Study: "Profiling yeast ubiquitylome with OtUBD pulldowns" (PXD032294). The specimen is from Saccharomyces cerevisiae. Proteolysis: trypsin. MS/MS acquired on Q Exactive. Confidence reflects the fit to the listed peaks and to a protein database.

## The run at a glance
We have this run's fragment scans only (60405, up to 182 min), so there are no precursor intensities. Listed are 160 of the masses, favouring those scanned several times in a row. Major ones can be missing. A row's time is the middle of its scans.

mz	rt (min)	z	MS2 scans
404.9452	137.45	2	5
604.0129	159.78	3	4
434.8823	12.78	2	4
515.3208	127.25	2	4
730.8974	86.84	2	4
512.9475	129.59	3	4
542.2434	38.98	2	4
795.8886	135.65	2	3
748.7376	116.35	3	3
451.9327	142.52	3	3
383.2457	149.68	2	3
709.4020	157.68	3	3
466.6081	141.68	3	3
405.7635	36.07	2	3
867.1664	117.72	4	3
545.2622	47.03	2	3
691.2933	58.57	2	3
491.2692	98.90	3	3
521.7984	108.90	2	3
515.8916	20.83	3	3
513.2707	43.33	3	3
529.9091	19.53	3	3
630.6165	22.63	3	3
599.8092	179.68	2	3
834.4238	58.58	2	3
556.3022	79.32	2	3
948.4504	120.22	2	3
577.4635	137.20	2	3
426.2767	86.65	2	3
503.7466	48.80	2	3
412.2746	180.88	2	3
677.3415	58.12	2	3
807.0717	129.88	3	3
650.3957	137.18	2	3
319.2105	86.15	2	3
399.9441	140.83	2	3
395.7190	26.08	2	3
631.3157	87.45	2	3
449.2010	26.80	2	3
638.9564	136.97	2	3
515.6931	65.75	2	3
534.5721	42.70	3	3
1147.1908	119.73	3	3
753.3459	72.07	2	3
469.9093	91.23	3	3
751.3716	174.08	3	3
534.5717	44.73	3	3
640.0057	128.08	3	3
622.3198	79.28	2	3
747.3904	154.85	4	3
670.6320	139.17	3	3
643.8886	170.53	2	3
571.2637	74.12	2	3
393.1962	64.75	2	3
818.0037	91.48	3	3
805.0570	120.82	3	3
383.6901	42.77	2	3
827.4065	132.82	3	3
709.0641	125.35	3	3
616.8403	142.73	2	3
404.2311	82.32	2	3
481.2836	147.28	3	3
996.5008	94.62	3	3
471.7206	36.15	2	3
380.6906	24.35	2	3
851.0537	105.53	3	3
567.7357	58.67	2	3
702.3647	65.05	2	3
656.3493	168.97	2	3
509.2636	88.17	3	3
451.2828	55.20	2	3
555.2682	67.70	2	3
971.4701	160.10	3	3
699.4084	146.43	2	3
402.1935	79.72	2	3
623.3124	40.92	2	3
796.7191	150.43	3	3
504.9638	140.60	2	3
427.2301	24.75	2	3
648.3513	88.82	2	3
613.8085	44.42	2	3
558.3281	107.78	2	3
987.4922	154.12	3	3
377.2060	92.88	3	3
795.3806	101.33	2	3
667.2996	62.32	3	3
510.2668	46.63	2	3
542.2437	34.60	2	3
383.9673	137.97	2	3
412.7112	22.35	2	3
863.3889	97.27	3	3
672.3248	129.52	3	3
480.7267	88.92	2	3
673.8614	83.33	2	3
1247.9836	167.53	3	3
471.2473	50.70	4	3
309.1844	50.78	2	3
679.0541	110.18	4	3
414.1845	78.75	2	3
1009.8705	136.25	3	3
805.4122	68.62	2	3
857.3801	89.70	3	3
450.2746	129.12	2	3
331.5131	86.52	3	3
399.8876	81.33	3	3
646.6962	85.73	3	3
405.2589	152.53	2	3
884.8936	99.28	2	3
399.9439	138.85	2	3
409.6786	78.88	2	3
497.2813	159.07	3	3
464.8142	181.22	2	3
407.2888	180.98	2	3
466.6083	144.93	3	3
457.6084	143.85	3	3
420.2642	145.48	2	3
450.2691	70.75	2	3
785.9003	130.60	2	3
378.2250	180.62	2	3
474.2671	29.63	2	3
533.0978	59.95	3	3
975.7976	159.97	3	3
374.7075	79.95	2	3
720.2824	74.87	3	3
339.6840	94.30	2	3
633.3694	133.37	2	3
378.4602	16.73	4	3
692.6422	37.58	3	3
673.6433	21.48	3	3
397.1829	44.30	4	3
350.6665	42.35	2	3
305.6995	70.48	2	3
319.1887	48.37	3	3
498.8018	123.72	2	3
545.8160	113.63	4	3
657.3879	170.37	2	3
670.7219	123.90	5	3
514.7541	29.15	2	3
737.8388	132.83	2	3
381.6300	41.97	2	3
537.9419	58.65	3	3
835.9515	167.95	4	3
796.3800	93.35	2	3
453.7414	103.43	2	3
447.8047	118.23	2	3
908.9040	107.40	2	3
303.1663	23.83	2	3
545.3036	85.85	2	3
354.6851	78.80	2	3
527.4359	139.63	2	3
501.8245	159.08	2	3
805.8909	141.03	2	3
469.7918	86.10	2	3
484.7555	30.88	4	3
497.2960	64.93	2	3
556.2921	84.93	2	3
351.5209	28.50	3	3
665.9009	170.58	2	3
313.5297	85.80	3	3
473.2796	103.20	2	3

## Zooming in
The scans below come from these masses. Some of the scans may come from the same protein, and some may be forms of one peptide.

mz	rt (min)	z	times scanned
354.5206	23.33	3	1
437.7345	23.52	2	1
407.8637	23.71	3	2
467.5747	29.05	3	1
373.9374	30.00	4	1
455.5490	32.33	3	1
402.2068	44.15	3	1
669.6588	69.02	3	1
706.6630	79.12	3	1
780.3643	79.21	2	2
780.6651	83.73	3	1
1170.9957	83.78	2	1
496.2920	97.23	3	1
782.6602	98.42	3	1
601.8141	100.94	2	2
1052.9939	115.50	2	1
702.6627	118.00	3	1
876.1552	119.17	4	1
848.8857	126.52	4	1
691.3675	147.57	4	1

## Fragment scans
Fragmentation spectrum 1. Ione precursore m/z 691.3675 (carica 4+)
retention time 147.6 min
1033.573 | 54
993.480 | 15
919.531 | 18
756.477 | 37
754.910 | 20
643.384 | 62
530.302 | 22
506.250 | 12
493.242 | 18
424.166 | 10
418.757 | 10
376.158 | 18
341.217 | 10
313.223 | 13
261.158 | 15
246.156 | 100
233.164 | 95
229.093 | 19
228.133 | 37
Potential peptides:
- FINNFIFKNDPSYKNYLINQLR with an M+1 precursor 85%
Protein: Vacuolar transporter chaperone 3 complex subunit 3 (VTC3, Q02725)
Explained peaks: 228.133 (internal-IN), 229.093 (internal-NN), 233.164 (a2), 261.158 (b2), 341.217 (internal-LIN), 376.158 (internal-NNF), 530.302 (y4), 643.384 (y5), 754.910 (y12++), 919.531 (y7), 1033.573 (y8)

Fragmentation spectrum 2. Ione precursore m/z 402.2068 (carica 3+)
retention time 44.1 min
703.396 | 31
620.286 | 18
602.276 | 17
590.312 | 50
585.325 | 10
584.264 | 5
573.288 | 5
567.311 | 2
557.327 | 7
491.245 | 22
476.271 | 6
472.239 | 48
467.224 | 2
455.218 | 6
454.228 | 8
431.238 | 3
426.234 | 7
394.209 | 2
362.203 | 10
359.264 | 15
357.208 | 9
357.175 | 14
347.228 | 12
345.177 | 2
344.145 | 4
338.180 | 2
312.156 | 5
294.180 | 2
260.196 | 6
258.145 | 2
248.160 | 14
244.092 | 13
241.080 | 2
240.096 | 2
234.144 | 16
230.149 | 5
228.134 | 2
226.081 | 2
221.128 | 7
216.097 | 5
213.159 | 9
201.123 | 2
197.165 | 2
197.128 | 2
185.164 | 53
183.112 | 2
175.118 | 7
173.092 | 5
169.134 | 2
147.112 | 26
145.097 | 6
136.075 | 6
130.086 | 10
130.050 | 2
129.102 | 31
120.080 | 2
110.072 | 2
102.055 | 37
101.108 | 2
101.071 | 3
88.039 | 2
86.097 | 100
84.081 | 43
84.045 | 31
Potential peptides:
- KLDDLEENTK 99%
Protein: Vacuolar transporter chaperone 3 complex subunit 3 (VTC3, Q02725)
Explained peaks: 84.045 (immonium E-H2O), 84.081 (immonium K-NH3), 86.097 (immonium L/I), 88.039 (immonium D), 101.108 (a1), 102.055 (immonium E), 129.102 (y1-H2O), 130.086 (y1-NH3), 147.112 (y1), 173.092 (y3-NH3++), 230.149 (y2-H2O), 248.160 (y2), 344.145 (internal-LDD), 345.177 (y3-NH3), 362.203 (y3), 454.228 (b4-H2O), 472.239 (b4), 491.245 (y4), 557.327 (a5), 567.311 (b5-H2O), 585.325 (b5), 602.276 (y5-H2O), 620.286 (y5)

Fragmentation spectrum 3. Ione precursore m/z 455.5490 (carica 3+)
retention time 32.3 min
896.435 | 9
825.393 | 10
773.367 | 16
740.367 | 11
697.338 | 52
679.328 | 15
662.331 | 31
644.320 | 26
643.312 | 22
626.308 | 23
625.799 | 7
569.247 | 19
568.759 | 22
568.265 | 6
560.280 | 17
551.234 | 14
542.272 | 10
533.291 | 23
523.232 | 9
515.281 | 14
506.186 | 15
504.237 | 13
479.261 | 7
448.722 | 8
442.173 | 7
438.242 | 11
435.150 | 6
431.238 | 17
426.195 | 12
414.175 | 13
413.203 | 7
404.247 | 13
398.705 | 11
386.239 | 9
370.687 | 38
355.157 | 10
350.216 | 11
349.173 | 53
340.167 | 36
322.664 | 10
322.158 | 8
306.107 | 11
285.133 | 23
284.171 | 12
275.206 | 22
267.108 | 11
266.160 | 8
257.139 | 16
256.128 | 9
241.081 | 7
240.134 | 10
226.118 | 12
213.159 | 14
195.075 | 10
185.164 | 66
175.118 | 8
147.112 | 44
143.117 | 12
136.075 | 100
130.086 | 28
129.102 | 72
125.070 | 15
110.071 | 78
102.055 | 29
Potential peptides:
- NPQEAYEEEKK 99%
Protein: Vacuolar transporter chaperone 3 complex subunit 3 (VTC3, Q02725)
Explained peaks: 102.055 (immonium E), 129.102 (y1-H2O), 130.086 (y1-NH3), 136.075 (immonium Y), 147.112 (y1), 195.075 (b2-NH3), 275.206 (y2), 322.664 (y5-H2O++), 340.167 (b3), 355.157 (internal-PQE), 386.239 (y3-H2O), 404.247 (y3), 413.203 (y6++), 426.195 (internal-PQEA), 448.722 (y7++), 504.237 (y8-H2O++), 515.281 (y4-H2O), 533.291 (y4), 568.265 (y9-H2O++), 568.759 (y9-NH3++), 625.799 (y10++), 644.320 (y5-H2O), 662.331 (y5), 825.393 (y6), 896.435 (y7)

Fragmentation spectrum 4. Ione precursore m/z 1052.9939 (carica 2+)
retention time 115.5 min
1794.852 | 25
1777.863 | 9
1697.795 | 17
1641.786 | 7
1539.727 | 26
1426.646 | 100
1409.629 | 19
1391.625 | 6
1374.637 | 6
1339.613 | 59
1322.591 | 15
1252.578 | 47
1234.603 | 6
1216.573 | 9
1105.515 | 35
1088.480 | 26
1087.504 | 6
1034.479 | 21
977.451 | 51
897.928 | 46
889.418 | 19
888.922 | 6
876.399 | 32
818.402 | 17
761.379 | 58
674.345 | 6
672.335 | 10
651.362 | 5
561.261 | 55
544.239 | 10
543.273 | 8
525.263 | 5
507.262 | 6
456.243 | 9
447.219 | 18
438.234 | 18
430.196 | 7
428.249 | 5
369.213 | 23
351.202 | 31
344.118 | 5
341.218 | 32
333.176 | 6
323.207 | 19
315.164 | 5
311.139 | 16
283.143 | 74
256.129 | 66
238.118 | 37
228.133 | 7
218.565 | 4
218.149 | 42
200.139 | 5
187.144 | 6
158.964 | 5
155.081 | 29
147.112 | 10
Potential peptides:
- FYPGTLSSFQTDSINNDAK 99%
Protein: Pheromone alpha factor receptor (STE2, D6VTK4)
Explained peaks: 147.112 (y1), 155.081 (internal-PG), 200.139 (y2-H2O), 218.149 (y2), 228.133 (internal-IN), 238.118 (internal-PGT-H2O), 256.129 (internal-PGT), 283.143 (a2), 311.139 (b2), 315.164 (y3-H2O), 333.176 (y3), 344.118 (internal-NND), 369.213 (internal-PGTL), 430.196 (y4-NH3), 447.219 (y4), 456.243 (internal-PGTLS), 543.273 (internal-PGTLSS), 544.239 (y5-NH3), 561.261 (y5), 674.345 (y6), 761.379 (y7), 876.399 (y8), 888.922 (y17-H2O++), 889.418 (y17-NH3++), 897.928 (y17++), 977.451 (y9), 1087.504 (y10-H2O), 1088.480 (y10-NH3), 1105.515 (y10), 1252.578 (y11), 1322.591 (y12-NH3), 1339.613 (y12), 1426.646 (y13), 1539.727 (y14), 1697.795 (y16), 1794.852 (y17)

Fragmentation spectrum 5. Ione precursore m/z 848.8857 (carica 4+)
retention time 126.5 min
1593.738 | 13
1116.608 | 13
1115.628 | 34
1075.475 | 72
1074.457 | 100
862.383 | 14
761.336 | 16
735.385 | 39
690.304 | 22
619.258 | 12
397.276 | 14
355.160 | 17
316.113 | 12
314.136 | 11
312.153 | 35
Potential peptides:
- IGPFADASYKEGEVEPVDM[Oxidation]YTPDTAADEEAR with an M+3 precursor 60%
Protein: Pheromone alpha factor receptor (STE2, D6VTK4), if the peptide is right
Explained peaks: 312.153 (internal-PVD), 316.113 (internal-EGE), 619.258 (y5), 690.304 (y6), 761.336 (y7), 862.383 (y8), 1074.457 (y10), 1593.738 (b15)

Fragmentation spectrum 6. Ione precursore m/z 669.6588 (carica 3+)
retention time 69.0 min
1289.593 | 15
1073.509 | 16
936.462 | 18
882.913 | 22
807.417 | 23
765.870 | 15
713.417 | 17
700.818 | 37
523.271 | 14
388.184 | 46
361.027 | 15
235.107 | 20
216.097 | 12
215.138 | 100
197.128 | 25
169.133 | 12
Potential peptides:
- EIYAIQSEHEGNISSTTK 90%
Protein: Putative protease AXL1 (AXL1, P40851)
Explained peaks: 215.138 (a2), 216.097 (internal-QS), 235.107 (internal-YA), 388.184 (b3-H2O), 523.271 (y5), 700.818 (y13-NH3++), 765.870 (y14++), 807.417 (y8), 882.913 (y16++), 936.462 (y9), 1073.509 (y10), 1289.593 (y12)

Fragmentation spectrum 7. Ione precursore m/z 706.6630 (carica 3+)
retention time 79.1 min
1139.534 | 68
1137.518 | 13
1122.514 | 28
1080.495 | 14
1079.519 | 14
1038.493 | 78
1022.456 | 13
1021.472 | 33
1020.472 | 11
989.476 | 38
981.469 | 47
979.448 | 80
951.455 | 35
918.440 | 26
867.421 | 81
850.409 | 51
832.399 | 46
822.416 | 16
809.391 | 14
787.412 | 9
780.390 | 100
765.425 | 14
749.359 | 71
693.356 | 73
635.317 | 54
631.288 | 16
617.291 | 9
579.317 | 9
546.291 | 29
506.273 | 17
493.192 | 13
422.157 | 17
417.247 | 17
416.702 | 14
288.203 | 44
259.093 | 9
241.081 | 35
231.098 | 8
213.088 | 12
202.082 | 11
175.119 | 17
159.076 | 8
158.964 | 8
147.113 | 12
Potential peptides:
- RTFTENTETGNSSFEEIR 99%
Protein: Vacuolar transporter chaperone 3 complex subunit 3 (VTC3, Q02725)
Explained peaks: 159.076 (internal-TG), 175.119 (y1), 202.082 (internal-NS), 213.088 (internal-TE-H2O), 231.098 (internal-TE), 241.081 (internal-EE-H2O), 259.093 (internal-EE), 288.203 (y2), 416.702 (b7-H2O++), 417.247 (y3), 493.192 (internal-SFEE), 506.273 (b4), 546.291 (y4), 635.317 (b5), 693.356 (y5), 749.359 (b6), 780.390 (y6), 822.416 (a7), 832.399 (b7-H2O), 850.409 (b7), 867.421 (y7), 951.455 (a8), 979.448 (b8), 981.469 (y8), 1020.472 (y9-H2O), 1038.493 (y9), 1080.495 (b9), 1122.514 (y10-NH3), 1137.518 (b10), 1139.534 (y10)

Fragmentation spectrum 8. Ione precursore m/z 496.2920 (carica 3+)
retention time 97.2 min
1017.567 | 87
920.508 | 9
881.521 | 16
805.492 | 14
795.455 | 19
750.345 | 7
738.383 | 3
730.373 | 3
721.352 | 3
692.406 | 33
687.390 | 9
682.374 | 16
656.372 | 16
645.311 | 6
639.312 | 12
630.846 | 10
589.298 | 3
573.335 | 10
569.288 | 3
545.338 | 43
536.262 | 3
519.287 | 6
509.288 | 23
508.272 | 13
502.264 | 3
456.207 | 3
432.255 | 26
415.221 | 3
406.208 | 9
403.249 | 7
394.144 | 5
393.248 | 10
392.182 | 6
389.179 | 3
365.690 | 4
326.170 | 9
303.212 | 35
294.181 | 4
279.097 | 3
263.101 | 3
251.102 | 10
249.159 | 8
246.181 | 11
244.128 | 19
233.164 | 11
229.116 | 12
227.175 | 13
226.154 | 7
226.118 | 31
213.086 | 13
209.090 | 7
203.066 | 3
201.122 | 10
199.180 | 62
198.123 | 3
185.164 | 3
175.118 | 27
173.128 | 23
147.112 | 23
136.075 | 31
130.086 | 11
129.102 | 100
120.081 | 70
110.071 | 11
Potential peptides:
- LLDKPDIFLEKR 99%
Protein: Vacuolar transporter chaperone 3 complex subunit 3 (VTC3, Q02725)
Explained peaks: 120.081 (immonium F), 175.118 (y1), 199.180 (a2), 201.122 (internal-LD-CO), 213.086 (internal-PD), 226.154 (internal-KP), 227.175 (b2), 229.116 (internal-LD), 244.128 (internal-DK), 303.212 (y2), 326.170 (internal-PDI), 403.249 (y6++), 432.255 (y3), 456.207 (internal-DKPD), 509.288 (y8++), 545.338 (y4), 573.335 (y9++), 630.846 (y10++), 682.374 (b6), 687.390 (y11++), 692.406 (y5), 795.455 (b7), 805.492 (y6), 920.508 (y7), 1017.567 (y8)

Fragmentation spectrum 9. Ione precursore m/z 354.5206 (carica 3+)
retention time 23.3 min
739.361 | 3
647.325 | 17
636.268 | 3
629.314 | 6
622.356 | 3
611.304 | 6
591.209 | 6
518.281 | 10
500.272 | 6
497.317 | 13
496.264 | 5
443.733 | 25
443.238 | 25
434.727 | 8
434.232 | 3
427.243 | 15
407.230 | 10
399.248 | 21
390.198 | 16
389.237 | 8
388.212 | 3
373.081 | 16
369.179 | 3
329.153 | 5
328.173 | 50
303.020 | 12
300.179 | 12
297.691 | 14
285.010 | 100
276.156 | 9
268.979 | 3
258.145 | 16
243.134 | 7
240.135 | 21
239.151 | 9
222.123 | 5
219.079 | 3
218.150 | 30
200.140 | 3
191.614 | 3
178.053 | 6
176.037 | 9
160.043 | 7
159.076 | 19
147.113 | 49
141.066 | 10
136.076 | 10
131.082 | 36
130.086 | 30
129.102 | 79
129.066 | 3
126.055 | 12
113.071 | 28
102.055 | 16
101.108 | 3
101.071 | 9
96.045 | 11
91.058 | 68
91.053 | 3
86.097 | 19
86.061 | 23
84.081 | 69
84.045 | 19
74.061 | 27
Potential peptides:
- GTQKEELEK 99%
Protein: Vacuolar transporter chaperone 3 complex subunit 3 (VTC3, Q02725)
Explained peaks: 74.061 (y1++), 84.045 (immonium E-H2O), 84.081 (immonium K-NH3), 86.097 (immonium L/I), 101.071 (immonium Q), 101.108 (immonium K), 102.055 (immonium E), 129.102 (y1-H2O), 130.086 (y1-NH3), 131.082 (a2), 141.066 (b2-H2O), 147.113 (y1), 159.076 (b2), 258.145 (y2-H2O), 276.156 (y2), 388.212 (y6++), 389.237 (y3), 443.238 (y7-H2O++), 443.733 (y7-NH3++), 500.272 (y4-H2O), 518.281 (y4), 629.314 (y5-H2O), 647.325 (y5)

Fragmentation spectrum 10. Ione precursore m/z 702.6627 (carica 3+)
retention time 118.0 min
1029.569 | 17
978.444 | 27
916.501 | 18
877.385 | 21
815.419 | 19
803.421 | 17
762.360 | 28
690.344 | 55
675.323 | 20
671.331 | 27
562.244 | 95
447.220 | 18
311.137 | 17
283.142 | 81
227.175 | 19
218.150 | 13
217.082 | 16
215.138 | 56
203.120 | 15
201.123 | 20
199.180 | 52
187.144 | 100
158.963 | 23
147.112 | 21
Relative to scan 4, this peptide measures about 0.99 Da heavier. The peaks in common include that scan's b2, y1, y2 and y4. Shifted by that mass: that scan's y5 to 562.244, y6 to 675.323, y7 to 762.360, y8 to 877.385, y9 to 978.444.
Potential peptides:
- FYPGTLSSFQTDSIN[Deamidated]NDAK 90%
- FYPGTLSSFQTDSINN[Deamidated]DAK 10%
Protein: Pheromone alpha factor receptor (STE2, D6VTK4)
Explained peaks (top candidate): 147.112 (y1), 187.144 (internal-TL-CO), 201.123 (y2-NH3), 215.138 (internal-TL), 217.082 (internal-TD), 218.150 (y2), 283.142 (a2), 311.137 (b2), 447.220 (y4), 562.244 (y5), 675.323 (y6), 762.360 (y7), 877.385 (y8), 978.444 (y9)

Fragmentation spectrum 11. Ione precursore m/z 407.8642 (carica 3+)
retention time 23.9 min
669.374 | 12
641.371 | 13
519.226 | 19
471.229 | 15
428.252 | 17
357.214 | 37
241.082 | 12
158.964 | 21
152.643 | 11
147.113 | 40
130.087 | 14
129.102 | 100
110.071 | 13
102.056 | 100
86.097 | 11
Potential peptides:
- KLDAEEQM[Oxidation]NK 90%
Protein: U3 small nucleolar RNA-associated protein 21 (UTP21, Q06078)
Explained peaks: 86.097 (immonium L/I), 102.056 (immonium E), 129.102 (y1-H2O), 130.087 (y1-NH3), 147.113 (y1), 357.214 (b3), 428.252 (b4), 519.226 (y4-NH3)

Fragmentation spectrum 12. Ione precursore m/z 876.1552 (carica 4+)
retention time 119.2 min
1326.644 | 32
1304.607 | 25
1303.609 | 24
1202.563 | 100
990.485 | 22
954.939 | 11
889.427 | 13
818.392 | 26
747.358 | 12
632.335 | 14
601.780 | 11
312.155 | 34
Potential peptides:
- IGPFADASYKEGEVEPVDMYTPDTAADEEARK 90%
Protein: Pheromone alpha factor receptor (STE2, D6VTK4)
Explained peaks: 312.155 (internal-PVD), 601.780 (y11++), 632.335 (y5), 747.358 (y6), 818.392 (y7), 889.427 (y8), 954.939 (y17++), 990.485 (y9), 1202.563 (y11), 1303.609 (y12), 1304.607 (y12 isotope)

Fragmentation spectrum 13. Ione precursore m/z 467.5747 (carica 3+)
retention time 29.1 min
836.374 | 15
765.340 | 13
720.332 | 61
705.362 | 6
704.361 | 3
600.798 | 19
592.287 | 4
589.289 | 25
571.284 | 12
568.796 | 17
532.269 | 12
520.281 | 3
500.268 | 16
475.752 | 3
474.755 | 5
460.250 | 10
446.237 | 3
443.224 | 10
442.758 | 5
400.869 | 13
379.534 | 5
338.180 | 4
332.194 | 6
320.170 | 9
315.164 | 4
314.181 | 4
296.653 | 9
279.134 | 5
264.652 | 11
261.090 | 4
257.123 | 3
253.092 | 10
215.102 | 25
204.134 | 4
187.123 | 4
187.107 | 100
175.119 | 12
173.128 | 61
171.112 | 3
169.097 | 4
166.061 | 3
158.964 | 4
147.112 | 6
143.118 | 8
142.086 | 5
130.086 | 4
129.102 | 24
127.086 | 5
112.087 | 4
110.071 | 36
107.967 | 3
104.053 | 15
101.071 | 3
Potential peptides:
- SIHDKLDNM[Oxidation]RR 98%
Protein: Vacuolar transporter chaperone 3 complex subunit 3 (VTC3, Q02725)
Explained peaks: 104.053 (immonium M), 110.071 (immonium H), 112.087 (immonium R-NH3), 173.128 (a2), 175.119 (y1), 264.652 (y4-CH4SO++), 296.653 (y4++), 320.170 (b3-H2O), 338.180 (b3), 400.869 (y9+++), 442.758 (y7-CH4SO++), 446.237 (prec-CH4SO+++), 474.755 (y7++), 500.268 (y8-CH4SO++), 532.269 (y8++), 568.796 (y9-CH4SO++), 600.798 (y9++)
Likely also present: DVMEQQGK (2+, m/z 467.72): 147.112 (y1), 204.134 (y2), 215.102 (b2), 332.194 (y3), 460.250 (y4), 589.289 (y5), 720.332 (y6)

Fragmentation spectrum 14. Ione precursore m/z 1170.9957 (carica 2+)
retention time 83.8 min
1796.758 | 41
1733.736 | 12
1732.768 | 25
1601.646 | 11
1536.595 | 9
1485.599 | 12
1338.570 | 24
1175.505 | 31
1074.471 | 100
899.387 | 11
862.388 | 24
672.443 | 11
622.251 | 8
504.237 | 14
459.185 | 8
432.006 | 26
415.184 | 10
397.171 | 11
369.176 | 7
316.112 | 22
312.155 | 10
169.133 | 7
Potential peptides:
- EGEVEPVDM[Oxidation]YTPDTAADEEAR with an M+1 precursor 90%
Protein: Pheromone alpha factor receptor (STE2, D6VTK4)
Explained peaks: 312.155 (internal-PVD), 316.112 (b3), 397.171 (b4-H2O), 415.184 (b4), 459.185 (internal-PVDM[Oxidation]), 504.237 (y4), 622.251 (internal-PVDM[Oxidation]Y), 862.388 (y8), 1074.471 (y10), 1175.505 (y11), 1338.570 (y12), 1485.599 (y13), 1796.758 (y16)

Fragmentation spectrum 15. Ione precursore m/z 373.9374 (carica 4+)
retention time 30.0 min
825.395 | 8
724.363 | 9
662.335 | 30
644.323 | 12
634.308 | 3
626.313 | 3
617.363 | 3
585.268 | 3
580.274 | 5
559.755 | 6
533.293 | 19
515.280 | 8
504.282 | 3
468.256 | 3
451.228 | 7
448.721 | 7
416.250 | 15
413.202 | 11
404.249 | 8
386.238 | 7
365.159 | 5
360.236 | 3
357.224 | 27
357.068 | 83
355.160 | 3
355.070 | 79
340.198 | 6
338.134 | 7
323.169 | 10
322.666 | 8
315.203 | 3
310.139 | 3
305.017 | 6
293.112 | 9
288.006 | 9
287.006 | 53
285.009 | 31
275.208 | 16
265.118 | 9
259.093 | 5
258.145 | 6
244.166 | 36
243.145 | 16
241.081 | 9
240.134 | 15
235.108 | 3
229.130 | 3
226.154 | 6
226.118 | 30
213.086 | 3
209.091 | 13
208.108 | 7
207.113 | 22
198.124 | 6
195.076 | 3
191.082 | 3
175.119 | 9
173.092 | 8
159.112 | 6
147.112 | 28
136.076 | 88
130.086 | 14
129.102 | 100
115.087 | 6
Relative to scan 3, the neutral mass is about 128.10 Da heavier. Recurring here: scan 3's y1, y2, y3, y4, y5, y6, y6++ and y7++. Moved by the same mass: scan 3's b3 to 468.256 (b4 here).
Potential peptides:
- KNPQEAYEEEKK 99%
Protein: Vacuolar transporter chaperone 3 complex subunit 3 (VTC3, Q02725)
Explained peaks: 129.102 (y1-H2O), 130.086 (y1-NH3), 136.076 (immonium Y), 147.112 (y1), 226.118 (b2-NH3), 243.145 (b2), 258.145 (y4-H2O++), 275.208 (y2), 322.666 (y5-H2O++), 323.169 (b3-NH3), 340.198 (b3), 355.160 (internal-PQE), 386.238 (y3-H2O), 404.249 (y3), 413.202 (y6++), 448.721 (y7++), 451.228 (b4-NH3), 468.256 (b4), 515.280 (y4-H2O), 533.293 (y4), 580.274 (b5-NH3), 644.323 (y5-H2O), 662.335 (y5), 825.395 (y6)

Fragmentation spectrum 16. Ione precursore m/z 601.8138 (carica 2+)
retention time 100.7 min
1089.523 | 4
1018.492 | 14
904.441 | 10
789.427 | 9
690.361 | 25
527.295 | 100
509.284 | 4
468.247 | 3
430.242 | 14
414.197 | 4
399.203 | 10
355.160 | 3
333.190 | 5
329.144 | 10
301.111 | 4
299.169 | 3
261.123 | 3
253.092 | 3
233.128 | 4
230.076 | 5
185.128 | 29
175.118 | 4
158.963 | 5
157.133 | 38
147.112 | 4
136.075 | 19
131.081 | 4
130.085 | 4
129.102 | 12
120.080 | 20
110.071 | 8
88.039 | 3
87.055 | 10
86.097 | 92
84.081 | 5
Potential peptides:
- LANDVYPPWK 99%
Protein: Vacuolar transporter chaperone 3 complex subunit 3 (VTC3, Q02725)
Explained peaks: 84.081 (immonium K-NH3), 86.097 (immonium L/I), 87.055 (immonium N), 88.039 (immonium D), 129.102 (y1-H2O), 130.085 (y1-NH3), 136.075 (immonium Y), 147.112 (y1), 157.133 (a2), 185.128 (b2), 230.076 (internal-ND), 233.128 (internal-YP-CO), 261.123 (internal-YP), 299.169 (b3), 301.111 (internal-AND), 329.144 (internal-NDV), 333.190 (y2), 414.197 (b4), 430.242 (y3), 509.284 (y4-H2O), 527.295 (y4), 690.361 (y5), 789.427 (y6), 904.441 (y7), 1018.492 (y8), 1089.523 (y9)

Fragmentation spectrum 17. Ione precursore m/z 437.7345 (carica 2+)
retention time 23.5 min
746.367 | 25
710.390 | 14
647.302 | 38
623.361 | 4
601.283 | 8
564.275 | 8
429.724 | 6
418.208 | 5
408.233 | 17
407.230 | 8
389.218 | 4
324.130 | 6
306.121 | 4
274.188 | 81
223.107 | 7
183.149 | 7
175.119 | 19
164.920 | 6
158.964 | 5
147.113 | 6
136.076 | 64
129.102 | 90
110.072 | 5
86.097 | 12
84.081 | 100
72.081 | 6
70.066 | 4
Potential peptides:
- KVEEDVR 99%
Protein: U3 small nucleolar RNA-associated protein 21 (UTP21, Q06078)
Explained peaks: 72.081 (immonium V), 84.081 (immonium K-NH3), 175.119 (y1), 274.188 (y2), 389.218 (y3), 601.283 (b5), 647.302 (y5), 746.367 (y6)

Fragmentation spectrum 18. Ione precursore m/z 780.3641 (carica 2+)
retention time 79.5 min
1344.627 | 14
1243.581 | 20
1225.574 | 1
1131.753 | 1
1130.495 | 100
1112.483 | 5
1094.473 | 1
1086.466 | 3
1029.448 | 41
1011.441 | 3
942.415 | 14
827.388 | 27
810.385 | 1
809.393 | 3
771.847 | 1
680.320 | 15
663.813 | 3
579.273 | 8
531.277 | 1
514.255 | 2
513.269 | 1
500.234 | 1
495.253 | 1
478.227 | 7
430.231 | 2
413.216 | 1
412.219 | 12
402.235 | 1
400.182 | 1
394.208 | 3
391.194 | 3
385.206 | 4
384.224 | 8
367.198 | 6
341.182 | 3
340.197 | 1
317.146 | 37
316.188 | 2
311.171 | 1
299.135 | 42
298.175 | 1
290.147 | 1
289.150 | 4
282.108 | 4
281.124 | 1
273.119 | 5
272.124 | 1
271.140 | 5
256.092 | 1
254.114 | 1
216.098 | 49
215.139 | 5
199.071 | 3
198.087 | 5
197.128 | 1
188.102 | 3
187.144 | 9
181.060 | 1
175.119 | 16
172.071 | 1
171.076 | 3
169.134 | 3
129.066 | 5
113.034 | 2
Potential peptides:
- TNTITSDFTTSTDR 99%
Protein: Pheromone alpha factor receptor (STE2, D6VTK4)
Explained peaks: 175.119 (y1), 187.144 (internal-TI-CO), 188.102 (a2), 197.128 (internal-TI-H2O), 198.087 (b2-H2O), 199.071 (b2-NH3), 215.139 (internal-TI), 216.098 (b2), 273.119 (y2-NH3), 289.150 (a3), 290.147 (y2), 298.175 (internal-TIT-H2O), 299.135 (b3-H2O), 316.188 (internal-TIT), 317.146 (b3), 391.194 (y3), 402.235 (a4), 412.219 (b4-H2O), 430.231 (b4), 478.227 (y4), 513.269 (b5-H2O), 514.255 (b5-NH3), 531.277 (b5), 579.273 (y5), 663.813 (y12-H2O++), 680.320 (y6), 771.847 (prec-NH3++), 827.388 (y7), 942.415 (y8), 1011.441 (y9-H2O), 1029.448 (y9), 1112.483 (y10-H2O), 1130.495 (y10), 1225.574 (y11-H2O), 1243.581 (y11), 1344.627 (y12)

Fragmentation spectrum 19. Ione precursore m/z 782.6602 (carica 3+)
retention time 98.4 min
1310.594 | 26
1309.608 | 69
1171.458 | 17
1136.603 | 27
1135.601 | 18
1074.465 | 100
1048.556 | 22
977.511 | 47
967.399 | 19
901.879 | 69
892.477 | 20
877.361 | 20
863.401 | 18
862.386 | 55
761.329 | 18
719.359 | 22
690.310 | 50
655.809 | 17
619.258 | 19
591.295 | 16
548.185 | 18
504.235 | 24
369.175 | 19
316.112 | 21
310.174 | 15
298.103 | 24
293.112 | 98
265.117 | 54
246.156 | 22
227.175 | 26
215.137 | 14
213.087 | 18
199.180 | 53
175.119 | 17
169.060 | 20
Potential peptides:
- EGEVEPVDMYTPDTAADEEAR with a sodium ion in place of a proton (+21.982 Da); the site is not settled 90%
Protein: Pheromone alpha factor receptor (STE2, D6VTK4)
Explained peaks: 169.060 (b2-H2O), 175.119 (y1), 213.087 (internal-PD), 246.156 (y2), 265.117 (internal-YT), 298.103 (b3-H2O), 316.112 (b3), 504.235 (y4), 619.258 (y5), 690.310 (y6), 761.329 (y7), 862.386 (y8), 877.361 (b8), 901.879 (y16++), 1074.465 (y10), 1171.458 (b10)

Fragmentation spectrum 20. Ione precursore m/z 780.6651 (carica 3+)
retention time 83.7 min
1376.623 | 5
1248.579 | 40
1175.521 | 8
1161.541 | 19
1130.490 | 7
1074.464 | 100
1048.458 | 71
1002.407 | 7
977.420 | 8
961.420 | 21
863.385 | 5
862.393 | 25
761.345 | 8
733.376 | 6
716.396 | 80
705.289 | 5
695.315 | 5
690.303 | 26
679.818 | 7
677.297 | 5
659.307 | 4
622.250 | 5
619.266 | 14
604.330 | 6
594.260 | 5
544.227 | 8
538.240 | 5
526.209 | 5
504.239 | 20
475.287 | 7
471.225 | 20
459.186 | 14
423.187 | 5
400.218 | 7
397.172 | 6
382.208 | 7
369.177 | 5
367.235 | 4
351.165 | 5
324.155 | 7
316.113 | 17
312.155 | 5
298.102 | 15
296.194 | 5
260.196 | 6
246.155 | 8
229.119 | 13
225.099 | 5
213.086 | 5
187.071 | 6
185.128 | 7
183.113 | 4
Against scan 19, this peptide measures about 5.99 Da lighter. Recurring here: that scan's b3, y2, y4, y5, y6, y7, y8 and y10.
Potential peptides:
- EGEVEPVDM[Oxidation]YTPDTAADEEAR 99%
Protein: Pheromone alpha factor receptor (STE2, D6VTK4)
Explained peaks: 187.071 (b2), 246.155 (y2), 298.102 (b3-H2O), 312.155 (internal-PVD), 316.113 (b3), 397.172 (b4-H2O), 423.187 (y8-NH3++), 459.186 (internal-PVDM[Oxidation]), 504.239 (y4), 526.209 (b5-H2O), 544.227 (b5), 619.266 (y5), 622.250 (internal-PVDM[Oxidation]Y), 690.303 (y6), 761.345 (y7), 862.393 (y8), 977.420 (y9), 1002.407 (b9), 1074.464 (y10), 1175.521 (y11)

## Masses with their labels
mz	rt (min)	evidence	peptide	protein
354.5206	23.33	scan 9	GTQKEELEK	VTC3
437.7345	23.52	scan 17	KVEEDVR	UTP21
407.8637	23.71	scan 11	KLDAEEQM[Oxidation]NK	UTP21
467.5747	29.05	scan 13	SIHDKLDNM[Oxidation]RR	VTC3
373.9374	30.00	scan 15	KNPQEAYEEEKK	VTC3
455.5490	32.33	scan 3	NPQEAYEEEKK	VTC3
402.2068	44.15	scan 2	KLDDLEENTK	VTC3
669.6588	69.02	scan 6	EIYAIQSEHEGNISSTTK	AXL1
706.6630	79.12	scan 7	RTFTENTETGNSSFEEIR	VTC3
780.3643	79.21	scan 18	TNTITSDFTTSTDR	STE2
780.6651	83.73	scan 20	EGEVEPVDM[Oxidation]YTPDTAADEEAR	STE2
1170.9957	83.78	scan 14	EGEVEPVDM[Oxidation]YTPDTAADEEAR with an M+1 precursor	STE2
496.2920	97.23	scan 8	LLDKPDIFLEKR	VTC3
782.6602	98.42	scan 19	EGEVEPVDMYTPDTAADEEAR and a sodium ion in place of a proton (+21.982 Da), position not fixed by the fragments	STE2
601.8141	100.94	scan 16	LANDVYPPWK	VTC3
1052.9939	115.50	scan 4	FYPGTLSSFQTDSINNDAK	STE2
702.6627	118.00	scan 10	FYPGTLSSFQTDSIN[Deamidated]NDAK (site uncertain)	STE2
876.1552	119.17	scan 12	IGPFADASYKEGEVEPVDMYTPDTAADEEARK	STE2
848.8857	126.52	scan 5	IGPFADASYKEGEVEPVDM[Oxidation]YTPDTAADEEAR with an M+3 precursor (uncertain)	STE2, if the peptide is right
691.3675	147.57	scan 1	FINNFIFKNDPSYKNYLINQLR with an M+1 precursor	VTC3

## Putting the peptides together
- Scans 1, 2, 3, 7, 8, 9, 13, 15 and 16: 9 peptides of Vacuolar transporter chaperone 3 complex subunit 3 (VTC3, Q02725). These scans cover residues 7-16, 77-86, 330-358, 365-386, 389-397, 559-570 and 577-587 of its 835 residues.
- Scans 4, 10, 12, 14, 18, 19 and 20: 4 peptides of Pheromone alpha factor receptor (STE2, D6VTK4). These scans cover residues 305-337 and 391-422 of its 431 residues. Scan 5 may belong here too.
- Scans 11 and 17: 2 peptides of U3 small nucleolar RNA-associated protein 21 (UTP21, Q06078). These scans cover residues 9-15 and 795-804 of its 939 residues.